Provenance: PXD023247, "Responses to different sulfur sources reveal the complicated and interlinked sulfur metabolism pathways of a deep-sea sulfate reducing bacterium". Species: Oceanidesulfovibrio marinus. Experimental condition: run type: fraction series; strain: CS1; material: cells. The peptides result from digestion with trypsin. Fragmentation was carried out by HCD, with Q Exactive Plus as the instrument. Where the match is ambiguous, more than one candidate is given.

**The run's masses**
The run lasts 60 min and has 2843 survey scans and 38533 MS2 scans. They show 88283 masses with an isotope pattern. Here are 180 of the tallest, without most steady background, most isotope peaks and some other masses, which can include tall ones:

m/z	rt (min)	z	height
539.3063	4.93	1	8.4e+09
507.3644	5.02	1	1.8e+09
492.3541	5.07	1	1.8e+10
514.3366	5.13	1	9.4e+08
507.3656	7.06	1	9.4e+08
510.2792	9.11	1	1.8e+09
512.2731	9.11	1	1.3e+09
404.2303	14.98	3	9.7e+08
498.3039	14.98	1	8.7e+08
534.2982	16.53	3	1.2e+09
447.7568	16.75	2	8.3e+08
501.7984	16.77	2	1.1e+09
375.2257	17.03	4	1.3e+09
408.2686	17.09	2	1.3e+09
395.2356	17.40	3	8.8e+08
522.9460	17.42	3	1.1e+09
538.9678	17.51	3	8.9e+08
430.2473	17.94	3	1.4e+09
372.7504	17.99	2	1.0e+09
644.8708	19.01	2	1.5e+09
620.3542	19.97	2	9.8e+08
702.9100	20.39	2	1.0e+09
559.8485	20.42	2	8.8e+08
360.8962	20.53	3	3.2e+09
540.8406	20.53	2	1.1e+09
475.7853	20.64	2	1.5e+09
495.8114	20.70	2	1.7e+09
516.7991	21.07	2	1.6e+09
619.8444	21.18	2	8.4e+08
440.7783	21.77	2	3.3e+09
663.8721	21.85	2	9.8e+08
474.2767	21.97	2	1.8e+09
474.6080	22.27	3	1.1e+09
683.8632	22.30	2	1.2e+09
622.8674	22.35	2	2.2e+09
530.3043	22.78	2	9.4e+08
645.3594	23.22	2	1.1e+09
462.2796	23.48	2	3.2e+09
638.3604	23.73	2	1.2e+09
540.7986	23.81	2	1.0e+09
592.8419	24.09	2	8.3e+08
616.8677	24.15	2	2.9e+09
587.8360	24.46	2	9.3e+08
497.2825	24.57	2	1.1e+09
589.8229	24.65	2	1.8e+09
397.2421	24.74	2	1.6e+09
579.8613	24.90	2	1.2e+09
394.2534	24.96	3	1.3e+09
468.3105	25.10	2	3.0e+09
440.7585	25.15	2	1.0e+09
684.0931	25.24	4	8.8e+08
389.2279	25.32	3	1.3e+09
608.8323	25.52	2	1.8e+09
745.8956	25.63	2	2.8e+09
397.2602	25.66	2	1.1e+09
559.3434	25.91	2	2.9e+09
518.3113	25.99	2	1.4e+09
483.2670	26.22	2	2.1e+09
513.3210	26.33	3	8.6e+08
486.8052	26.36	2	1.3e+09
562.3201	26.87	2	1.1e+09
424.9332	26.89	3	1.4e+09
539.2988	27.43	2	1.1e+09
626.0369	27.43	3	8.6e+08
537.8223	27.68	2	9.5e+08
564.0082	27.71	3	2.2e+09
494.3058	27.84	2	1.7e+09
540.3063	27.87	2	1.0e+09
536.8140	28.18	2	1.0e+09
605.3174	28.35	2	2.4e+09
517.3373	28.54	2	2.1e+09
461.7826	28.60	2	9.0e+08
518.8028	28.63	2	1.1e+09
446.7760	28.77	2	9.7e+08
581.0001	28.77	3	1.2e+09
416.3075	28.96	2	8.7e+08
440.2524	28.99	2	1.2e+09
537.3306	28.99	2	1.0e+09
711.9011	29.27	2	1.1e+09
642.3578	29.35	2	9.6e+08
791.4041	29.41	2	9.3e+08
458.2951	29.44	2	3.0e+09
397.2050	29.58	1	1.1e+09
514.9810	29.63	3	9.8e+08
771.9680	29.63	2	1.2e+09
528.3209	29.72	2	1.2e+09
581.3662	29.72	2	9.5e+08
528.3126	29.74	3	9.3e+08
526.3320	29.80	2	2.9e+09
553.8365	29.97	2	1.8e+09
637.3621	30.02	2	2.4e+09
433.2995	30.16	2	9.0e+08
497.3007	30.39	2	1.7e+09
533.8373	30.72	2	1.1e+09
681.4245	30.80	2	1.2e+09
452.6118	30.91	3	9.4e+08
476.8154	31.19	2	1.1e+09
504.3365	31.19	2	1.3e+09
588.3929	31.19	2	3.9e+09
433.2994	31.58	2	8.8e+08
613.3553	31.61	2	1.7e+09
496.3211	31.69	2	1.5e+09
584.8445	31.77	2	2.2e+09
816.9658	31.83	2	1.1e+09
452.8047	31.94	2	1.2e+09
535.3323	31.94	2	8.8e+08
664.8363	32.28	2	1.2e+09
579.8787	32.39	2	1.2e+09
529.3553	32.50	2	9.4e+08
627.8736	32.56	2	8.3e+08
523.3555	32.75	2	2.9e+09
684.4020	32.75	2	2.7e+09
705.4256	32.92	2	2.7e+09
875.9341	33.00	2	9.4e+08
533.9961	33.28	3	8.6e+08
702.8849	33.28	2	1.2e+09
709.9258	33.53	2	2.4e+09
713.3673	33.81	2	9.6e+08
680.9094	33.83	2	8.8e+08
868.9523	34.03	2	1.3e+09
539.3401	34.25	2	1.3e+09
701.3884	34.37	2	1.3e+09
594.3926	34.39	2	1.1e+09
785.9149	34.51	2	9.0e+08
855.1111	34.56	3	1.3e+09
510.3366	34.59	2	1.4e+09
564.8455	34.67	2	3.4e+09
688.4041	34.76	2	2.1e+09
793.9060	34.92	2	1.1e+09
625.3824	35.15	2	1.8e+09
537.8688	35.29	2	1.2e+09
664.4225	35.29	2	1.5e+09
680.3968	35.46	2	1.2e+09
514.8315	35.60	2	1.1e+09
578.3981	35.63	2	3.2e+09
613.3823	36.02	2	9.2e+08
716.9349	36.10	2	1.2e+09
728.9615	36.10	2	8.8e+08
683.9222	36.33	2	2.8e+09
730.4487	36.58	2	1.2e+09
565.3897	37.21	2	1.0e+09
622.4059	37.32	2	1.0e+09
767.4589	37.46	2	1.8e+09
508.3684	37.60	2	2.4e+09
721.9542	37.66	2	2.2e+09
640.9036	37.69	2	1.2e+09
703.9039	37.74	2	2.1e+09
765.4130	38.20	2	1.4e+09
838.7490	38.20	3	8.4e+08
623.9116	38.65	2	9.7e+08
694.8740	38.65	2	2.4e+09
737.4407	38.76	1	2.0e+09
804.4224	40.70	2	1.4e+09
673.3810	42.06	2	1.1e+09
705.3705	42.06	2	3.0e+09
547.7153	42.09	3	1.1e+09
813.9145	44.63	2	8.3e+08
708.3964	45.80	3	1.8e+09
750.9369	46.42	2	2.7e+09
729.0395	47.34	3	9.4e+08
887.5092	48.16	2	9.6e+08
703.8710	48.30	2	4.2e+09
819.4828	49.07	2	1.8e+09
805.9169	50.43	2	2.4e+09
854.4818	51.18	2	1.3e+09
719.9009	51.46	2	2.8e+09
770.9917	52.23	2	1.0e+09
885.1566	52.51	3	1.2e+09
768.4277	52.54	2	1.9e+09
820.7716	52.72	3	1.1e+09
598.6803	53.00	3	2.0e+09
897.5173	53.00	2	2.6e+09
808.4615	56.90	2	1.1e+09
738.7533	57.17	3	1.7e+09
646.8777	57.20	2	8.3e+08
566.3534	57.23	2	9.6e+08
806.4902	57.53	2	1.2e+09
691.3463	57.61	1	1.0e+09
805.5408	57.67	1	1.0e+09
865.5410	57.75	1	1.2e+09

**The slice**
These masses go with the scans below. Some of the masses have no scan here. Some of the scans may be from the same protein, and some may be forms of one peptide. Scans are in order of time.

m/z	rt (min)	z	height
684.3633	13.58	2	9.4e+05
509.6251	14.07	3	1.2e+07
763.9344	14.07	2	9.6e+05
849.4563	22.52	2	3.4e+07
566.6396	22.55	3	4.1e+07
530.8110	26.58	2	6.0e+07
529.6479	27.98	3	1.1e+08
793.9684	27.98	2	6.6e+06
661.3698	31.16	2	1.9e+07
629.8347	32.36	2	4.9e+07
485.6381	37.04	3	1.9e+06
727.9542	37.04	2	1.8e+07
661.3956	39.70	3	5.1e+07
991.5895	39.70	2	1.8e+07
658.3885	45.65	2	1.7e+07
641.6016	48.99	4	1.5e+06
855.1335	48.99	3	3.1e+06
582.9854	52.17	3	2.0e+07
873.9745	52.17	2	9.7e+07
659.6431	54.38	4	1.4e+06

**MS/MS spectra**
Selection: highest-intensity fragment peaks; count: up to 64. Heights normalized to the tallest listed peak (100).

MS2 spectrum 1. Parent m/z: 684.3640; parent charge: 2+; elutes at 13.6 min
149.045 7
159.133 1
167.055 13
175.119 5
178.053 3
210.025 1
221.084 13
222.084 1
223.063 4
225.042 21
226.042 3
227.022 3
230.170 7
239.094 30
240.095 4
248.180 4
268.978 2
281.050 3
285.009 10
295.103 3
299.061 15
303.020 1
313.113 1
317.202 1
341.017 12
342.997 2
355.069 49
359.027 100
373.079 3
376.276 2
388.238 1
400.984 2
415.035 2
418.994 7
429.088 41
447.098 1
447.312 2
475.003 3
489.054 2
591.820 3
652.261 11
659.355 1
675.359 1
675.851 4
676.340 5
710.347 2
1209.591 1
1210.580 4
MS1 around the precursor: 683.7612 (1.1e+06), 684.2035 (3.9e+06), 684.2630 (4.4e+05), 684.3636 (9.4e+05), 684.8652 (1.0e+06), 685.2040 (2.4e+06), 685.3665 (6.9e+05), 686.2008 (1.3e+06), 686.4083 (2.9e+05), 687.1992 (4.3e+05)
Fragment ions: {"376.276": "y1", "447.312": "y2", "317.202": "b1", "388.238": "b2", "675.359": "precursor-18^2+", "675.851": "precursor-17^2+", "230.170": "cleaved tag"}
Candidate peptides: {"(tmt)-SAC(cam)QNMAK(tmt)": "likely"}
Source protein: quinolinate synthase (DQK91_05575, A0A6P1ZJ89), if the peptide is right

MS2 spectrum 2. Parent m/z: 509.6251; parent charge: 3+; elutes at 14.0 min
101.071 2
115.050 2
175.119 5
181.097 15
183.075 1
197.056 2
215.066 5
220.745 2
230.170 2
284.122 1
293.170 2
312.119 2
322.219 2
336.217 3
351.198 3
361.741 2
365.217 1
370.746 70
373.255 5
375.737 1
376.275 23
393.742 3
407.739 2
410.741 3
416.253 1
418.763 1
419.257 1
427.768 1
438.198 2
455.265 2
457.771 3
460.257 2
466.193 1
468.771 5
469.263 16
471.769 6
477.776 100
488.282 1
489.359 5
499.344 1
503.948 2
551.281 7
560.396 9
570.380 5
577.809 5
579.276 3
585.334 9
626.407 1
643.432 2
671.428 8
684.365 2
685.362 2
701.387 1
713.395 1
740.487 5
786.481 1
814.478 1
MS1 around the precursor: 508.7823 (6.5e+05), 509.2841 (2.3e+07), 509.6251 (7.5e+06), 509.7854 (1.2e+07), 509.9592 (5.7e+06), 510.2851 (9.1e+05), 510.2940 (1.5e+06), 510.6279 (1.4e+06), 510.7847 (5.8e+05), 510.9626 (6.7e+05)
Fragment ions: {"175.119": "y1", "373.255": "y3", "488.282": "y4", "585.334": "y5", "293.170": "y5^2+", "713.395": "y6", "701.387": "b5", "351.198": "b5^2+", "814.478": "b6", "407.739": "b6^2+", "471.769": "b7^2+", "577.809": "b9^2+", "684.365": "b5-17", "786.481": "a6", "503.948": "precursor-17^3+", "101.071": "Q immonium", "230.170": "cleaved tag"}
Candidate peptides: {"(tmt)-RGGSNIQPDVVR": "very likely"}
Source protein: quinolinate synthase (DQK91_05575, A0A6P1ZJ89)

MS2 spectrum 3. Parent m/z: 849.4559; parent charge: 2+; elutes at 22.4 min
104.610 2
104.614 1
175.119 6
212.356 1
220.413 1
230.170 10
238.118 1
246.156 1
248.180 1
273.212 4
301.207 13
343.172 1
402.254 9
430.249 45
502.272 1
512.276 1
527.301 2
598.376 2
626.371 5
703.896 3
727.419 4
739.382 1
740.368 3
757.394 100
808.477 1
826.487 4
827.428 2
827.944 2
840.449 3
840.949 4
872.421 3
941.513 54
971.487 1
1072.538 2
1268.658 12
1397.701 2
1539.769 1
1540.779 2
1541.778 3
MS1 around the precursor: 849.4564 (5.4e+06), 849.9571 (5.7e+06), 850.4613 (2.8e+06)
Fragment ions: {"175.119": "y1", "246.156": "y2", "502.272": "y5", "757.394": "y8", "872.421": "y9", "971.487": "y10", "1072.538": "y11", "1268.658": "y13", "1397.701": "y14", "301.207": "b1", "430.249": "b2", "527.301": "b3", "626.371": "b4", "727.419": "b5", "826.487": "b6", "941.513": "b7", "343.172": "y3-17", "739.382": "y8-18", "740.368": "y8-17", "808.477": "b6-18", "273.212": "a1", "402.254": "a2", "598.376": "a4", "840.449": "precursor-18^2+", "230.170": "cleaved tag", "840.949": "precursor-18^2+ isotope"}
Candidate peptides: {"(tmt)-AEPVTVDPGTAANAR": "near certain"}
Source protein: quinolinate synthase (DQK91_05575, A0A6P1ZJ89)

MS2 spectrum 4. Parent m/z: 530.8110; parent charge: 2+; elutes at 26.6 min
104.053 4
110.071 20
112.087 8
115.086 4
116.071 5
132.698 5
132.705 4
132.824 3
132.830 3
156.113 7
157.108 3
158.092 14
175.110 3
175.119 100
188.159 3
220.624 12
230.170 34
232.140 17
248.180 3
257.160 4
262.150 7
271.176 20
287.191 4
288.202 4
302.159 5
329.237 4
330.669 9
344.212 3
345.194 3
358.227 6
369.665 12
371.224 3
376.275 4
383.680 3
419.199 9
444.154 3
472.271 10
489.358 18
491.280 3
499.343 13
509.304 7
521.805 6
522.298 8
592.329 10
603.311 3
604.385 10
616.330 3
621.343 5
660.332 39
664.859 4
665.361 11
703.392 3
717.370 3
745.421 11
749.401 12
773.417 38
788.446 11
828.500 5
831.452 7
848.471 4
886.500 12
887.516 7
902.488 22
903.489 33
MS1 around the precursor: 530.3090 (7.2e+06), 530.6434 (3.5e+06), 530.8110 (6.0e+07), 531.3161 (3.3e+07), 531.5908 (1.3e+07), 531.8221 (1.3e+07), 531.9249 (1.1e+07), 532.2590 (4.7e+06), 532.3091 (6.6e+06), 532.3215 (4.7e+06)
Fragment ions: {"175.119": "y1", "288.202": "y2", "703.392": "y6", "287.191": "b1", "358.227": "b2", "472.271": "b3", "603.311": "b4", "660.332": "b5", "773.417": "b6", "886.500": "b7", "157.108": "y1-18", "158.092": "y1-17", "271.176": "y2-17", "745.421": "a6", "521.805": "precursor-18^2+", "522.298": "precursor-17^2+", "104.053": "M immonium", "112.087": "R-17 immonium", "230.170": "cleaved tag"}
Candidate peptides: {"(tmt)-GANMGILR": "near certain"}
Source protein: Vitamin B12-dependent ribonucleotide reductase (E8L03_14410, A0ABX6NL09)

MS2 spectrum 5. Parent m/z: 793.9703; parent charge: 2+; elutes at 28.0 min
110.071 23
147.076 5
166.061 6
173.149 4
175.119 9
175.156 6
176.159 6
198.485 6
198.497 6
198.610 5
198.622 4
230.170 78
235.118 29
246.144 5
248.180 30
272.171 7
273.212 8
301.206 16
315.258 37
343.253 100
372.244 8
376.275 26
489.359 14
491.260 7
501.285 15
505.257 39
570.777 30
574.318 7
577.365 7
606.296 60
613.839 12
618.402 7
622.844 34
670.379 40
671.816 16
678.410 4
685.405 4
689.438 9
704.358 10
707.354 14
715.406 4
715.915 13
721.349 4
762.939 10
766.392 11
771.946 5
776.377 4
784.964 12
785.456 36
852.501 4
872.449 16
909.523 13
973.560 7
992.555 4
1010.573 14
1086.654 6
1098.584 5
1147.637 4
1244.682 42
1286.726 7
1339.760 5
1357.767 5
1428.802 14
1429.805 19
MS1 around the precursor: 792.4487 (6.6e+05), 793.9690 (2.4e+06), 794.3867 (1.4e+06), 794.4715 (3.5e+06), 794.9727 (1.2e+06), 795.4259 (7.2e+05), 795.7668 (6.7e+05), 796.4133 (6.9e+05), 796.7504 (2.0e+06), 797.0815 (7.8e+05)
Fragment ions: {"376.275": "y1", "489.359": "y2", "618.402": "y3", "689.438": "y4", "852.501": "y5", "909.523": "y6", "1010.573": "y7", "1147.637": "y8", "574.318": "y8^2+", "1244.682": "y9", "622.844": "y9^2+", "343.253": "b1", "577.365": "b3", "678.410": "b4", "1098.584": "b8", "992.555": "y7-18", "613.839": "y9-18^2+", "315.258": "a1", "784.964": "precursor-18^2+", "785.456": "precursor-17^2+", "235.118": "int(PH)", "110.071": "H immonium", "230.170": "cleaved tag"}
Candidate peptides: {"(tmt)-LPHTGYAEIK(tmt)": "near certain"}
Source protein: HpcH/HpaI aldolase/citrate lyase domain-containing protein (DQK91_00890, A0A6P1ZMJ4)

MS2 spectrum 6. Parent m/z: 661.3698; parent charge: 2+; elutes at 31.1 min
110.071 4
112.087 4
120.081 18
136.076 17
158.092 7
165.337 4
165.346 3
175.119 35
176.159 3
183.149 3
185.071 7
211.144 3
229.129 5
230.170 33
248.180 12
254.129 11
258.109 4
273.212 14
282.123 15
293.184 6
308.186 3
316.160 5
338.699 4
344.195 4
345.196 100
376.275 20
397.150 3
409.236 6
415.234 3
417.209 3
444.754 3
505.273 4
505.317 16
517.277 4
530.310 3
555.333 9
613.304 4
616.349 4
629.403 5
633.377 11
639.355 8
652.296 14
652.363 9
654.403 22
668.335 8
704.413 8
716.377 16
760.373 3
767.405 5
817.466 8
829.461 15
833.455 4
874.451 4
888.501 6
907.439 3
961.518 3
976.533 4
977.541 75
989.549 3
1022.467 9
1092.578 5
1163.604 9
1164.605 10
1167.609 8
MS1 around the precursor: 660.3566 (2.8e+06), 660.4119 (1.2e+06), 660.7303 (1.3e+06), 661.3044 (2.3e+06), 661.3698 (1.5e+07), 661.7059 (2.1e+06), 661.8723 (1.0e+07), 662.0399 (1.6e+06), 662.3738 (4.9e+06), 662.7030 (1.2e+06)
Fragment ions: {"175.119": "y1", "505.273": "y5", "668.335": "y6", "767.405": "y7", "977.541": "y9", "345.196": "b1", "555.333": "b3", "654.403": "b4", "817.466": "b5", "888.501": "b6", "989.549": "b7", "158.092": "y1-17", "229.129": "y2-17", "316.160": "y3-17", "417.209": "y4-17", "652.363": "precursor-18^2+", "183.149": "int(PL-28)", "211.144": "int(PL)", "112.087": "R-17 immonium", "136.076": "Y immonium", "230.170": "cleaved tag"}
Candidate peptides: {"(tmt)-DPLVYATSAR": "near certain"}
Source protein: tRNA (guanine-N(1)-)-methyltransferase (trmD, A0ABX6NHV9)

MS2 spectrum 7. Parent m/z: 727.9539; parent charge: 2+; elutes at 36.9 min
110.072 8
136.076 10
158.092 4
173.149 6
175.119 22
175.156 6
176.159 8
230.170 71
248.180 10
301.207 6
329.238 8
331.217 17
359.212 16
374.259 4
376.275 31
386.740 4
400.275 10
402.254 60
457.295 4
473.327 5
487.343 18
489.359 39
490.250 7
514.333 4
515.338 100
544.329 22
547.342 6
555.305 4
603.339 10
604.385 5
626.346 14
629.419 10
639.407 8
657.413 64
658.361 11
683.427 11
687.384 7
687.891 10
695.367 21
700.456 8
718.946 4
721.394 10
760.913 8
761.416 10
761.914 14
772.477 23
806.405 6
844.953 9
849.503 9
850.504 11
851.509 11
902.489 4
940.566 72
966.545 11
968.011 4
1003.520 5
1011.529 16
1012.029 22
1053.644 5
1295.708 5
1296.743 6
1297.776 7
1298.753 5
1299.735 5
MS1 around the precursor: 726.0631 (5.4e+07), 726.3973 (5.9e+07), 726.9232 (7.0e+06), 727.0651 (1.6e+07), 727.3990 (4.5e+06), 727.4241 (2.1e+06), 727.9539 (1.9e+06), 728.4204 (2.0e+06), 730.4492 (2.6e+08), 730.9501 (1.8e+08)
Fragment ions: {"376.275": "y1", "489.359": "y2", "604.385": "y3", "772.477": "y5", "386.740": "y5^2+", "940.566": "y7", "1053.644": "y8", "331.217": "b1", "402.254": "b2", "515.338": "b3", "683.427": "b5", "851.509": "b7", "966.545": "b8", "657.413": "y4-18", "374.259": "a2", "487.343": "a3", "718.946": "precursor-18^2+", "230.170": "cleaved tag"}
Candidate peptides: {"(tmt)-TAIPAPADLK(tmt)": "near certain"}
Source protein: Vitamin B12-dependent ribonucleotide reductase (E8L03_14410, A0ABX6NL09)

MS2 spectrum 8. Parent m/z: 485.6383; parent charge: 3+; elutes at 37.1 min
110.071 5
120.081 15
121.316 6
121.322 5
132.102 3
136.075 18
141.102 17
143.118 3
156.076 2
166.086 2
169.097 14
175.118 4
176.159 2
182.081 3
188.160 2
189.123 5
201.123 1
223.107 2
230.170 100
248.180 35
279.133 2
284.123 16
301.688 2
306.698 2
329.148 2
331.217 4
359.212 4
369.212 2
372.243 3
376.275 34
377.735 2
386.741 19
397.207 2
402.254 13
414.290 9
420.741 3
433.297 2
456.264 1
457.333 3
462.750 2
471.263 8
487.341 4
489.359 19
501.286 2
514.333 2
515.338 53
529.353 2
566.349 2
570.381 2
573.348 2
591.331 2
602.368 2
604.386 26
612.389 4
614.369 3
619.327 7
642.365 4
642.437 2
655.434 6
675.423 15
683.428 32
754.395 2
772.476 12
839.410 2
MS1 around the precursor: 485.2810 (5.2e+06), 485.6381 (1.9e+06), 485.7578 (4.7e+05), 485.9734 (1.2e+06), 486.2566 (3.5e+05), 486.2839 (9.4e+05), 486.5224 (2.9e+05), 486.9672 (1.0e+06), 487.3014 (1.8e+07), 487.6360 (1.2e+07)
Same neutral mass as scan 7, in a different charge state and at about the same time. Shared peaks include scan 7's b2, b3, b5, y1, y2, y3, y5 and y5^2+.
Fragment ions: {"376.275": "y1", "489.359": "y2", "604.386": "y3", "675.423": "y4", "772.476": "y5", "386.741": "y5^2+", "331.217": "b1", "402.254": "b2", "515.338": "b3", "612.389": "b4", "683.428": "b5", "377.735": "y5-18^2+", "487.341": "a3", "655.434": "a5", "141.102": "int(PA-28)", "169.097": "int(PA)", "284.123": "int(PAD)", "397.207": "int(PADL)", "230.170": "cleaved tag"}
Candidate peptides: {"(tmt)-TAIPAPADLK(tmt)": "near certain"}
Source protein: Vitamin B12-dependent ribonucleotide reductase (E8L03_14410, A0ABX6NL09)

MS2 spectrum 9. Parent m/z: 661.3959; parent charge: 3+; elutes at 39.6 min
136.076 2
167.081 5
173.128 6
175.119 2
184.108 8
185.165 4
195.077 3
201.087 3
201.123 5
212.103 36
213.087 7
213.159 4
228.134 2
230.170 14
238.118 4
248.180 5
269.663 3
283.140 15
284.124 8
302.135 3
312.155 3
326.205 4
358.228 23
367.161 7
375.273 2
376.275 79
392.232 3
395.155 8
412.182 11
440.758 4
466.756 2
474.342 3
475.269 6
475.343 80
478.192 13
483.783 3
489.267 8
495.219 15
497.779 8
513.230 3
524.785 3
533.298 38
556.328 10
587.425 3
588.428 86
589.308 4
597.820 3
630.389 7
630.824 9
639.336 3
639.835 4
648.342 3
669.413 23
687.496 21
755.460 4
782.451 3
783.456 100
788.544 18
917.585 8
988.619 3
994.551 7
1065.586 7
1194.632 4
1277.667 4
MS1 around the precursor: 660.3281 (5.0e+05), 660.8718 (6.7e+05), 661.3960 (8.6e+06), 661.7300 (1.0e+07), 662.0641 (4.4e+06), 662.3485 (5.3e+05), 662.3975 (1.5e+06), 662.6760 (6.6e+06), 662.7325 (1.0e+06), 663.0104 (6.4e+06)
Fragment ions: {"376.275": "y1", "475.343": "y2", "588.428": "y3", "687.496": "y4", "788.544": "y5", "917.585": "y6", "988.619": "y7", "358.228": "b1", "556.328": "b3", "669.413": "b4", "783.456": "b5", "994.551": "b7", "1065.586": "b8", "1194.632": "b9", "1277.667": "b10-18", "755.460": "a5", "173.128": "int(TV-28)", "184.108": "int(NP-28)", "185.165": "int(VL-28)", "201.087": "int(AE)", "201.123": "int(TV)", "212.103": "int(NP)", "213.159": "int(VL)", "228.134": "int(LN)", "283.140": "int(PNA)", "284.124": "int(AET-18)", "302.135": "int(AET)", "412.182": "int(PNAE)", "513.230": "int(PNAET)", "230.170": "cleaved tag"}
Candidate peptides: {"(tmt)-QPTLNPNAETVLVK(tmt)": "near certain"}
Source protein: Vitamin B12-dependent ribonucleotide reductase (E8L03_14410, A0ABX6NL09)

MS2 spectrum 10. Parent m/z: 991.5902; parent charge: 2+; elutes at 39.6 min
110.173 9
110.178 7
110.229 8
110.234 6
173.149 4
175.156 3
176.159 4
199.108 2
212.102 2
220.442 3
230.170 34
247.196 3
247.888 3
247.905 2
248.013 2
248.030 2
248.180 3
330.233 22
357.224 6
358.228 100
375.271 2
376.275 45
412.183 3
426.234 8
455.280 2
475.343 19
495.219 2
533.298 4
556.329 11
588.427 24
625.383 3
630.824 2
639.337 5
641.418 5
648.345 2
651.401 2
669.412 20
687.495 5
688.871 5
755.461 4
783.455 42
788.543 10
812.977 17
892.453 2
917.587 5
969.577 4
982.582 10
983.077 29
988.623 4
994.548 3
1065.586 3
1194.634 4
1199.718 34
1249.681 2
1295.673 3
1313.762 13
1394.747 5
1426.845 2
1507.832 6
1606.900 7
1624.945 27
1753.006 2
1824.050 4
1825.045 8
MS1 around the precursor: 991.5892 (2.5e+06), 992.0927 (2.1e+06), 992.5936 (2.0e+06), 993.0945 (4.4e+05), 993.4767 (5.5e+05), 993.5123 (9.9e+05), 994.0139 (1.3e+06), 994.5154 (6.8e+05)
The same neutral mass as scan 9, at another charge and at about the same time. Shared peaks include that scan's b9, y1, y2, y3, y4, y5, y6 and y7.
Fragment ions: {"376.275": "y1", "475.343": "y2", "588.427": "y3", "687.495": "y4", "788.543": "y5", "917.587": "y6", "988.623": "y7", "1199.718": "y9", "1313.762": "y10", "1426.845": "y11", "1624.945": "y13", "812.977": "y13^2+", "358.228": "b1", "455.280": "b2", "556.329": "b3", "669.412": "b4", "783.455": "b5", "994.548": "b7", "1065.586": "b8", "1194.634": "b9", "1295.673": "b10", "1394.747": "b11", "1507.832": "b12", "1606.900": "b13", "651.401": "b4-18", "330.233": "a1", "641.418": "a4", "755.461": "a5", "982.582": "precursor-18^2+", "983.077": "precursor-17^2+", "199.108": "int(PT)", "212.102": "int(NP)", "412.183": "int(PNAE)", "426.234": "int(PTLN)", "230.170": "cleaved tag"}
Candidate peptides: {"(tmt)-QPTLNPNAETVLVK(tmt)": "near certain"}
Source protein: Vitamin B12-dependent ribonucleotide reductase (E8L03_14410, A0ABX6NL09)

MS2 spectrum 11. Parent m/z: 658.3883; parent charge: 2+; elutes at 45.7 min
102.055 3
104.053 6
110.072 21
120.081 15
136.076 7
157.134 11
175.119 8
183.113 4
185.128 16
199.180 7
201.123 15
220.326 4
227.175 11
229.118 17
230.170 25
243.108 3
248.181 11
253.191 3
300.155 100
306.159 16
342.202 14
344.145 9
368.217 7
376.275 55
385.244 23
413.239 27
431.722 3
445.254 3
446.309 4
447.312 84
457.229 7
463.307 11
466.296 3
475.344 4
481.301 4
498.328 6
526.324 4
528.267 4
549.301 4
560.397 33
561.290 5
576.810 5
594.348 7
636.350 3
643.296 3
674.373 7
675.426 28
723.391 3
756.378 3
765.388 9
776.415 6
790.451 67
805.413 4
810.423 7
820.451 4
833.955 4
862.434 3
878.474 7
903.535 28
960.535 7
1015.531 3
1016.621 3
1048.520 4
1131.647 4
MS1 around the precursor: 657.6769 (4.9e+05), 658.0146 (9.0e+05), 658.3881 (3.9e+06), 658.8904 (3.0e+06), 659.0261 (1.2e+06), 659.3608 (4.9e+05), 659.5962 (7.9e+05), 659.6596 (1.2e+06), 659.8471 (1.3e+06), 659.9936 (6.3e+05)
Fragment ions: {"376.275": "y1", "447.312": "y2", "560.397": "y3", "675.426": "y4", "790.451": "y5", "903.535": "y6", "1016.621": "y7", "1131.647": "y8", "185.128": "b2", "300.155": "b3", "413.239": "b4", "526.324": "b5", "756.378": "b7", "157.134": "a2", "385.244": "a4", "498.328": "a5", "199.180": "int(LL-28)", "201.123": "int(DL-28)", "227.175": "int(LL)", "229.118": "int(DL)", "342.202": "int(DLL)", "344.145": "int(LDD)", "457.229": "int(DLLD)", "230.170": "cleaved tag"}
Candidate peptides: {"LADLLDDIAK(tmt)": "near certain"}
Source protein: quinolinate synthase (DQK91_05575, A0A6P1ZJ89)

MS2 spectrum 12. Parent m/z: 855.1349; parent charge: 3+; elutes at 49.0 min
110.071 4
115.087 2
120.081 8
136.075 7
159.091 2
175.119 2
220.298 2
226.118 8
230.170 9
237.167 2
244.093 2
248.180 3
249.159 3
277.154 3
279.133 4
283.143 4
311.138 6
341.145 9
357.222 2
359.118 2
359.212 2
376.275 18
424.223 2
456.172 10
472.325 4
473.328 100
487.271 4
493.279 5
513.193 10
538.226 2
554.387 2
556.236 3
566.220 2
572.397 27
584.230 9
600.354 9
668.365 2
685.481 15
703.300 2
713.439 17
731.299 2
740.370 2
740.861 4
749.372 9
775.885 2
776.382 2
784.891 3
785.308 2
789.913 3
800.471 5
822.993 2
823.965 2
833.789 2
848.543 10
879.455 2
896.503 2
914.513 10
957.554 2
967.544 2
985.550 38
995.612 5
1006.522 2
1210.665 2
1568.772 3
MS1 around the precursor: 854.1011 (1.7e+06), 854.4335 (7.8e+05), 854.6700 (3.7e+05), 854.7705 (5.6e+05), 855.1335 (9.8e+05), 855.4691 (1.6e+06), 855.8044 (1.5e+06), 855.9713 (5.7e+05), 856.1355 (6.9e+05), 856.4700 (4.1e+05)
Fragment ions: {"376.275": "y1", "473.328": "y2", "237.167": "y2^2+", "572.397": "y3", "685.481": "y4", "848.543": "y5", "995.612": "y6", "359.212": "b1", "487.271": "b2", "600.354": "b3", "713.439": "b4", "800.471": "b5", "914.513": "b6", "985.550": "b7", "1210.665": "b9", "1568.772": "b13", "554.387": "y3-18", "668.365": "y10-18^2+", "896.503": "b6-18", "967.544": "b7-18", "957.554": "a7", "226.118": "int(PQ)", "244.093": "int(QD)", "249.159": "int(YI-28)", "277.154": "int(YI)", "283.143": "int(FY-28)", "311.138": "int(FY)", "341.145": "int(PQD)", "359.118": "int(QDD)", "424.223": "int(FYI)", "456.172": "int(PQDD)", "513.193": "int(PQDDG)", "584.230": "int(PQDDGA)", "120.081": "F immonium", "136.075": "Y immonium", "230.170": "cleaved tag"}
Candidate peptides: {"(tmt)-EQILSNAPQDDGAFYIVPK(tmt)": "near certain"}
Source protein: Aspartyl/glutamyl-tRNA(Asn/Gln) amidotransferase subunit C (gatC, A0A6P1ZC32)

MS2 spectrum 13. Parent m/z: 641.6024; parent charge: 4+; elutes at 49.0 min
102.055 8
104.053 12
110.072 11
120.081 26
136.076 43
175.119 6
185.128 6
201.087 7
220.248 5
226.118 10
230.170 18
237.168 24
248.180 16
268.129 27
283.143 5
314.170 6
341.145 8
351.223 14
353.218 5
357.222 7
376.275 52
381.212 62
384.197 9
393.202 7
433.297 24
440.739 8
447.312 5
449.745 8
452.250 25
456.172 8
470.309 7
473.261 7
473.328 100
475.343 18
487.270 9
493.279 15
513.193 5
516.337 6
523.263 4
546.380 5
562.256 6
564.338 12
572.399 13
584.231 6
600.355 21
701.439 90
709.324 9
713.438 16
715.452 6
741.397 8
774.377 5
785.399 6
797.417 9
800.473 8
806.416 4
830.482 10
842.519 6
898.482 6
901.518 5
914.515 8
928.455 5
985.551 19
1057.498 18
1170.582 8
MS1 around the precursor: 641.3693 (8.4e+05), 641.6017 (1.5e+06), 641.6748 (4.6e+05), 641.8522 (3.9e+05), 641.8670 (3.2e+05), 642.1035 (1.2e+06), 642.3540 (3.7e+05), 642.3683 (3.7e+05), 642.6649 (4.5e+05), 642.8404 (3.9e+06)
The same neutral mass as scan 12, in a different charge state and at about the same time. Shared peaks include that scan's b4, b5, b6, b7, y1, y2, y2^2+ and y3.
Fragment ions: {"376.275": "y1", "473.328": "y2", "237.168": "y2^2+", "572.399": "y3", "741.397": "y11^2+", "487.270": "b2", "600.355": "b3", "713.438": "b4", "800.473": "b5", "914.515": "b6", "985.551": "b7", "341.145": "int(PQD)", "456.172": "int(PQDD)", "513.193": "int(PQDDG)", "584.231": "int(PQDDGA)", "102.055": "E immonium", "120.081": "F immonium", "136.076": "Y immonium", "230.170": "cleaved tag"}
Candidate peptides: {"(tmt)-EQILSNAPQDDGAFYIVPK(tmt)": "near certain"}
Source protein: Aspartyl/glutamyl-tRNA(Asn/Gln) amidotransferase subunit C (gatC, A0A6P1ZC32)

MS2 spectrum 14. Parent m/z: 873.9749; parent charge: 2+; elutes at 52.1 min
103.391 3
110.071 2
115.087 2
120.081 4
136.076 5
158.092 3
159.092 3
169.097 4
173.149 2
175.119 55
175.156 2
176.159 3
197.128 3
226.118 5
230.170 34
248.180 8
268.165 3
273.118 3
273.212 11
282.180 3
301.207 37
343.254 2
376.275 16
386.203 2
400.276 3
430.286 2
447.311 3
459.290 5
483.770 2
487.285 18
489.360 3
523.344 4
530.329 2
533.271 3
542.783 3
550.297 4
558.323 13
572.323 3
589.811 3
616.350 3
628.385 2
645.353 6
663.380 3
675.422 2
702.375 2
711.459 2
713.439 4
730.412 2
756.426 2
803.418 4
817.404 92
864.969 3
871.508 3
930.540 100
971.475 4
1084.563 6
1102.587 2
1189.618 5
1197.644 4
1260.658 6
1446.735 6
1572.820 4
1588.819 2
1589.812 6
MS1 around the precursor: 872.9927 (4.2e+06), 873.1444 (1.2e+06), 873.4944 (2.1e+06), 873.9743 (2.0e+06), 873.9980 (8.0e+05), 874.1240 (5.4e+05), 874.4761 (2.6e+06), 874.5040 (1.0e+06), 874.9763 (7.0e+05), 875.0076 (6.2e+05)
Fragment ions: {"175.119": "y1", "550.297": "y4", "663.380": "y5", "930.540": "y8", "1102.587": "y10", "1189.618": "y11", "1260.658": "y12", "1446.735": "y13", "301.207": "b1", "487.285": "b2", "558.323": "b3", "645.353": "b4", "702.375": "b5", "817.404": "b6", "971.475": "b8", "1084.563": "b9", "1197.644": "b10", "1572.820": "b13", "158.092": "y1-17", "273.118": "y2-17", "386.203": "y3-17", "533.271": "y4-17", "273.212": "a1", "459.290": "a2", "530.329": "a3", "864.969": "precursor-18^2+", "268.165": "int(PGI)", "120.081": "F immonium", "159.092": "W immonium", "230.170": "cleaved tag"}
Candidate peptides: {"(tmt)-AWASGDPGIIFLDR": "near certain"}
Source protein: Vitamin B12-dependent ribonucleotide reductase (E8L03_14410, A0ABX6NL09)

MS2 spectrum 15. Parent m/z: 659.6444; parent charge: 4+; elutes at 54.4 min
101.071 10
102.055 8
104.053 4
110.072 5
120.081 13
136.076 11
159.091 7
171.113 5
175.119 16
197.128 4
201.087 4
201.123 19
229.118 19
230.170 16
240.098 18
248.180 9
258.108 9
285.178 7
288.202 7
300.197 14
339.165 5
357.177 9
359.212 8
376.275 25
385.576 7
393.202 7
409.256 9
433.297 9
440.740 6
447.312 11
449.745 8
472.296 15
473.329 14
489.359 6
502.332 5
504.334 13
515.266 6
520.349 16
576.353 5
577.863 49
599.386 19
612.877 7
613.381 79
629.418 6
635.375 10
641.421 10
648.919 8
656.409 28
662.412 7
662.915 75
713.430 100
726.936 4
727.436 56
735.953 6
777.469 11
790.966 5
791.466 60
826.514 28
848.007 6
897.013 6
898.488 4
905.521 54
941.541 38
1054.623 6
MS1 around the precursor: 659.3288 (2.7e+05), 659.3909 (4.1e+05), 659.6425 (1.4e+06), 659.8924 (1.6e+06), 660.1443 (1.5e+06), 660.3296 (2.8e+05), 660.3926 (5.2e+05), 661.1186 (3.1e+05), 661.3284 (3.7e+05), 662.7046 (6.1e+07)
Fragment ions: {"175.119": "y1", "288.202": "y2", "502.332": "y4", "599.386": "y5", "300.197": "y5^2+", "656.409": "y6", "713.430": "y7", "826.514": "y8", "941.541": "y9", "1054.623": "y10", "359.212": "b1", "472.296": "b2", "520.349": "b5^2+", "577.863": "b6^2+", "613.381": "b7^2+", "662.915": "b8^2+", "727.436": "b9^2+", "791.466": "b10^2+", "848.007": "b11^2+", "905.521": "b12^2+", "897.013": "b12-17^2+", "171.113": "int(AV)", "201.123": "int(VE-28)", "229.118": "int(VE)", "240.098": "int(EQ-18)", "258.108": "int(EQ)", "339.165": "int(VEQ-18)", "357.177": "int(VEQ)", "101.071": "Q immonium", "102.055": "E immonium", "230.170": "cleaved tag"}
Candidate peptides: {"(tmt)-ELPLK(tmt)DAVEQIDIGGPTLLR": "near certain"}
Source protein: IMP cyclohydrolase (DQK91_21575, A0A6P1Z9S0)

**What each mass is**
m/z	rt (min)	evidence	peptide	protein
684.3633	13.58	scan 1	(tmt)-SAC(cam)QNMAK(tmt) (uncertain)	quinolinate synthase (A0A6P1ZJ89), if the peptide is right
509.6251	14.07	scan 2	(tmt)-RGGSNIQPDVVR	quinolinate synthase (A0A6P1ZJ89)
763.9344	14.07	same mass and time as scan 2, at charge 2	(tmt)-RGGSNIQPDVVR	quinolinate synthase (A0A6P1ZJ89)
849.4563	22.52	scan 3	(tmt)-AEPVTVDPGTAANAR	quinolinate synthase (A0A6P1ZJ89)
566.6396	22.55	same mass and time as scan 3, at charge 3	(tmt)-AEPVTVDPGTAANAR	quinolinate synthase (A0A6P1ZJ89)
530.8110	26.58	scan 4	(tmt)-GANMGILR	Vitamin B12-dependent ribonucleotide reductase (A0ABX6NL09)
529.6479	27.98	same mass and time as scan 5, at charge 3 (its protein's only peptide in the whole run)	(tmt)-LPHTGYAEIK(tmt)	HpcH/HpaI aldolase/citrate lyase domain-containing protein (A0A6P1ZMJ4) (rests on one peptide)
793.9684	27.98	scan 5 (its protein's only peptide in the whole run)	(tmt)-LPHTGYAEIK(tmt)	HpcH/HpaI aldolase/citrate lyase domain-containing protein (A0A6P1ZMJ4) (rests on one peptide)
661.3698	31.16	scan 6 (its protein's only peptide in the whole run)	(tmt)-DPLVYATSAR	trmD (rests on one peptide)
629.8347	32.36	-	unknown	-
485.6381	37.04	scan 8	(tmt)-TAIPAPADLK(tmt)	Vitamin B12-dependent ribonucleotide reductase (A0ABX6NL09)
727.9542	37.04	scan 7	(tmt)-TAIPAPADLK(tmt)	Vitamin B12-dependent ribonucleotide reductase (A0ABX6NL09)
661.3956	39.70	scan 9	(tmt)-QPTLNPNAETVLVK(tmt)	Vitamin B12-dependent ribonucleotide reductase (A0ABX6NL09)
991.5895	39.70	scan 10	(tmt)-QPTLNPNAETVLVK(tmt)	Vitamin B12-dependent ribonucleotide reductase (A0ABX6NL09)
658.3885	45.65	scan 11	LADLLDDIAK(tmt)	quinolinate synthase (A0A6P1ZJ89)
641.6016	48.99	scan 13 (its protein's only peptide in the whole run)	(tmt)-EQILSNAPQDDGAFYIVPK(tmt)	gatC (rests on one peptide)
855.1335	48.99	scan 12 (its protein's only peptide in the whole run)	(tmt)-EQILSNAPQDDGAFYIVPK(tmt)	gatC (rests on one peptide)
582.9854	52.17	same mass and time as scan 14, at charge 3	(tmt)-AWASGDPGIIFLDR	Vitamin B12-dependent ribonucleotide reductase (A0ABX6NL09)
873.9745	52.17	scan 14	(tmt)-AWASGDPGIIFLDR	Vitamin B12-dependent ribonucleotide reductase (A0ABX6NL09)
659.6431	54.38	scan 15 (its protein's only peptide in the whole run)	(tmt)-ELPLK(tmt)DAVEQIDIGGPTLLR	IMP cyclohydrolase (A0A6P1Z9S0) (rests on one peptide)

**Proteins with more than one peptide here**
- Scans 2, 3 and 11: 3 peptides of quinolinate synthase (DQK91_05575, A0A6P1ZJ89). These scans cover residues 185-196, 308-317 and 327-341 of its 352 residues. Scan 1 may belong here too.
- Scans 4, 7, 8, 9, 10 and 14: 4 peptides of Vitamin B12-dependent ribonucleotide reductase (E8L03_14410, A0ABX6NL09). These scans cover residues 2-25, 176-183 and 252-265 of its 753 residues.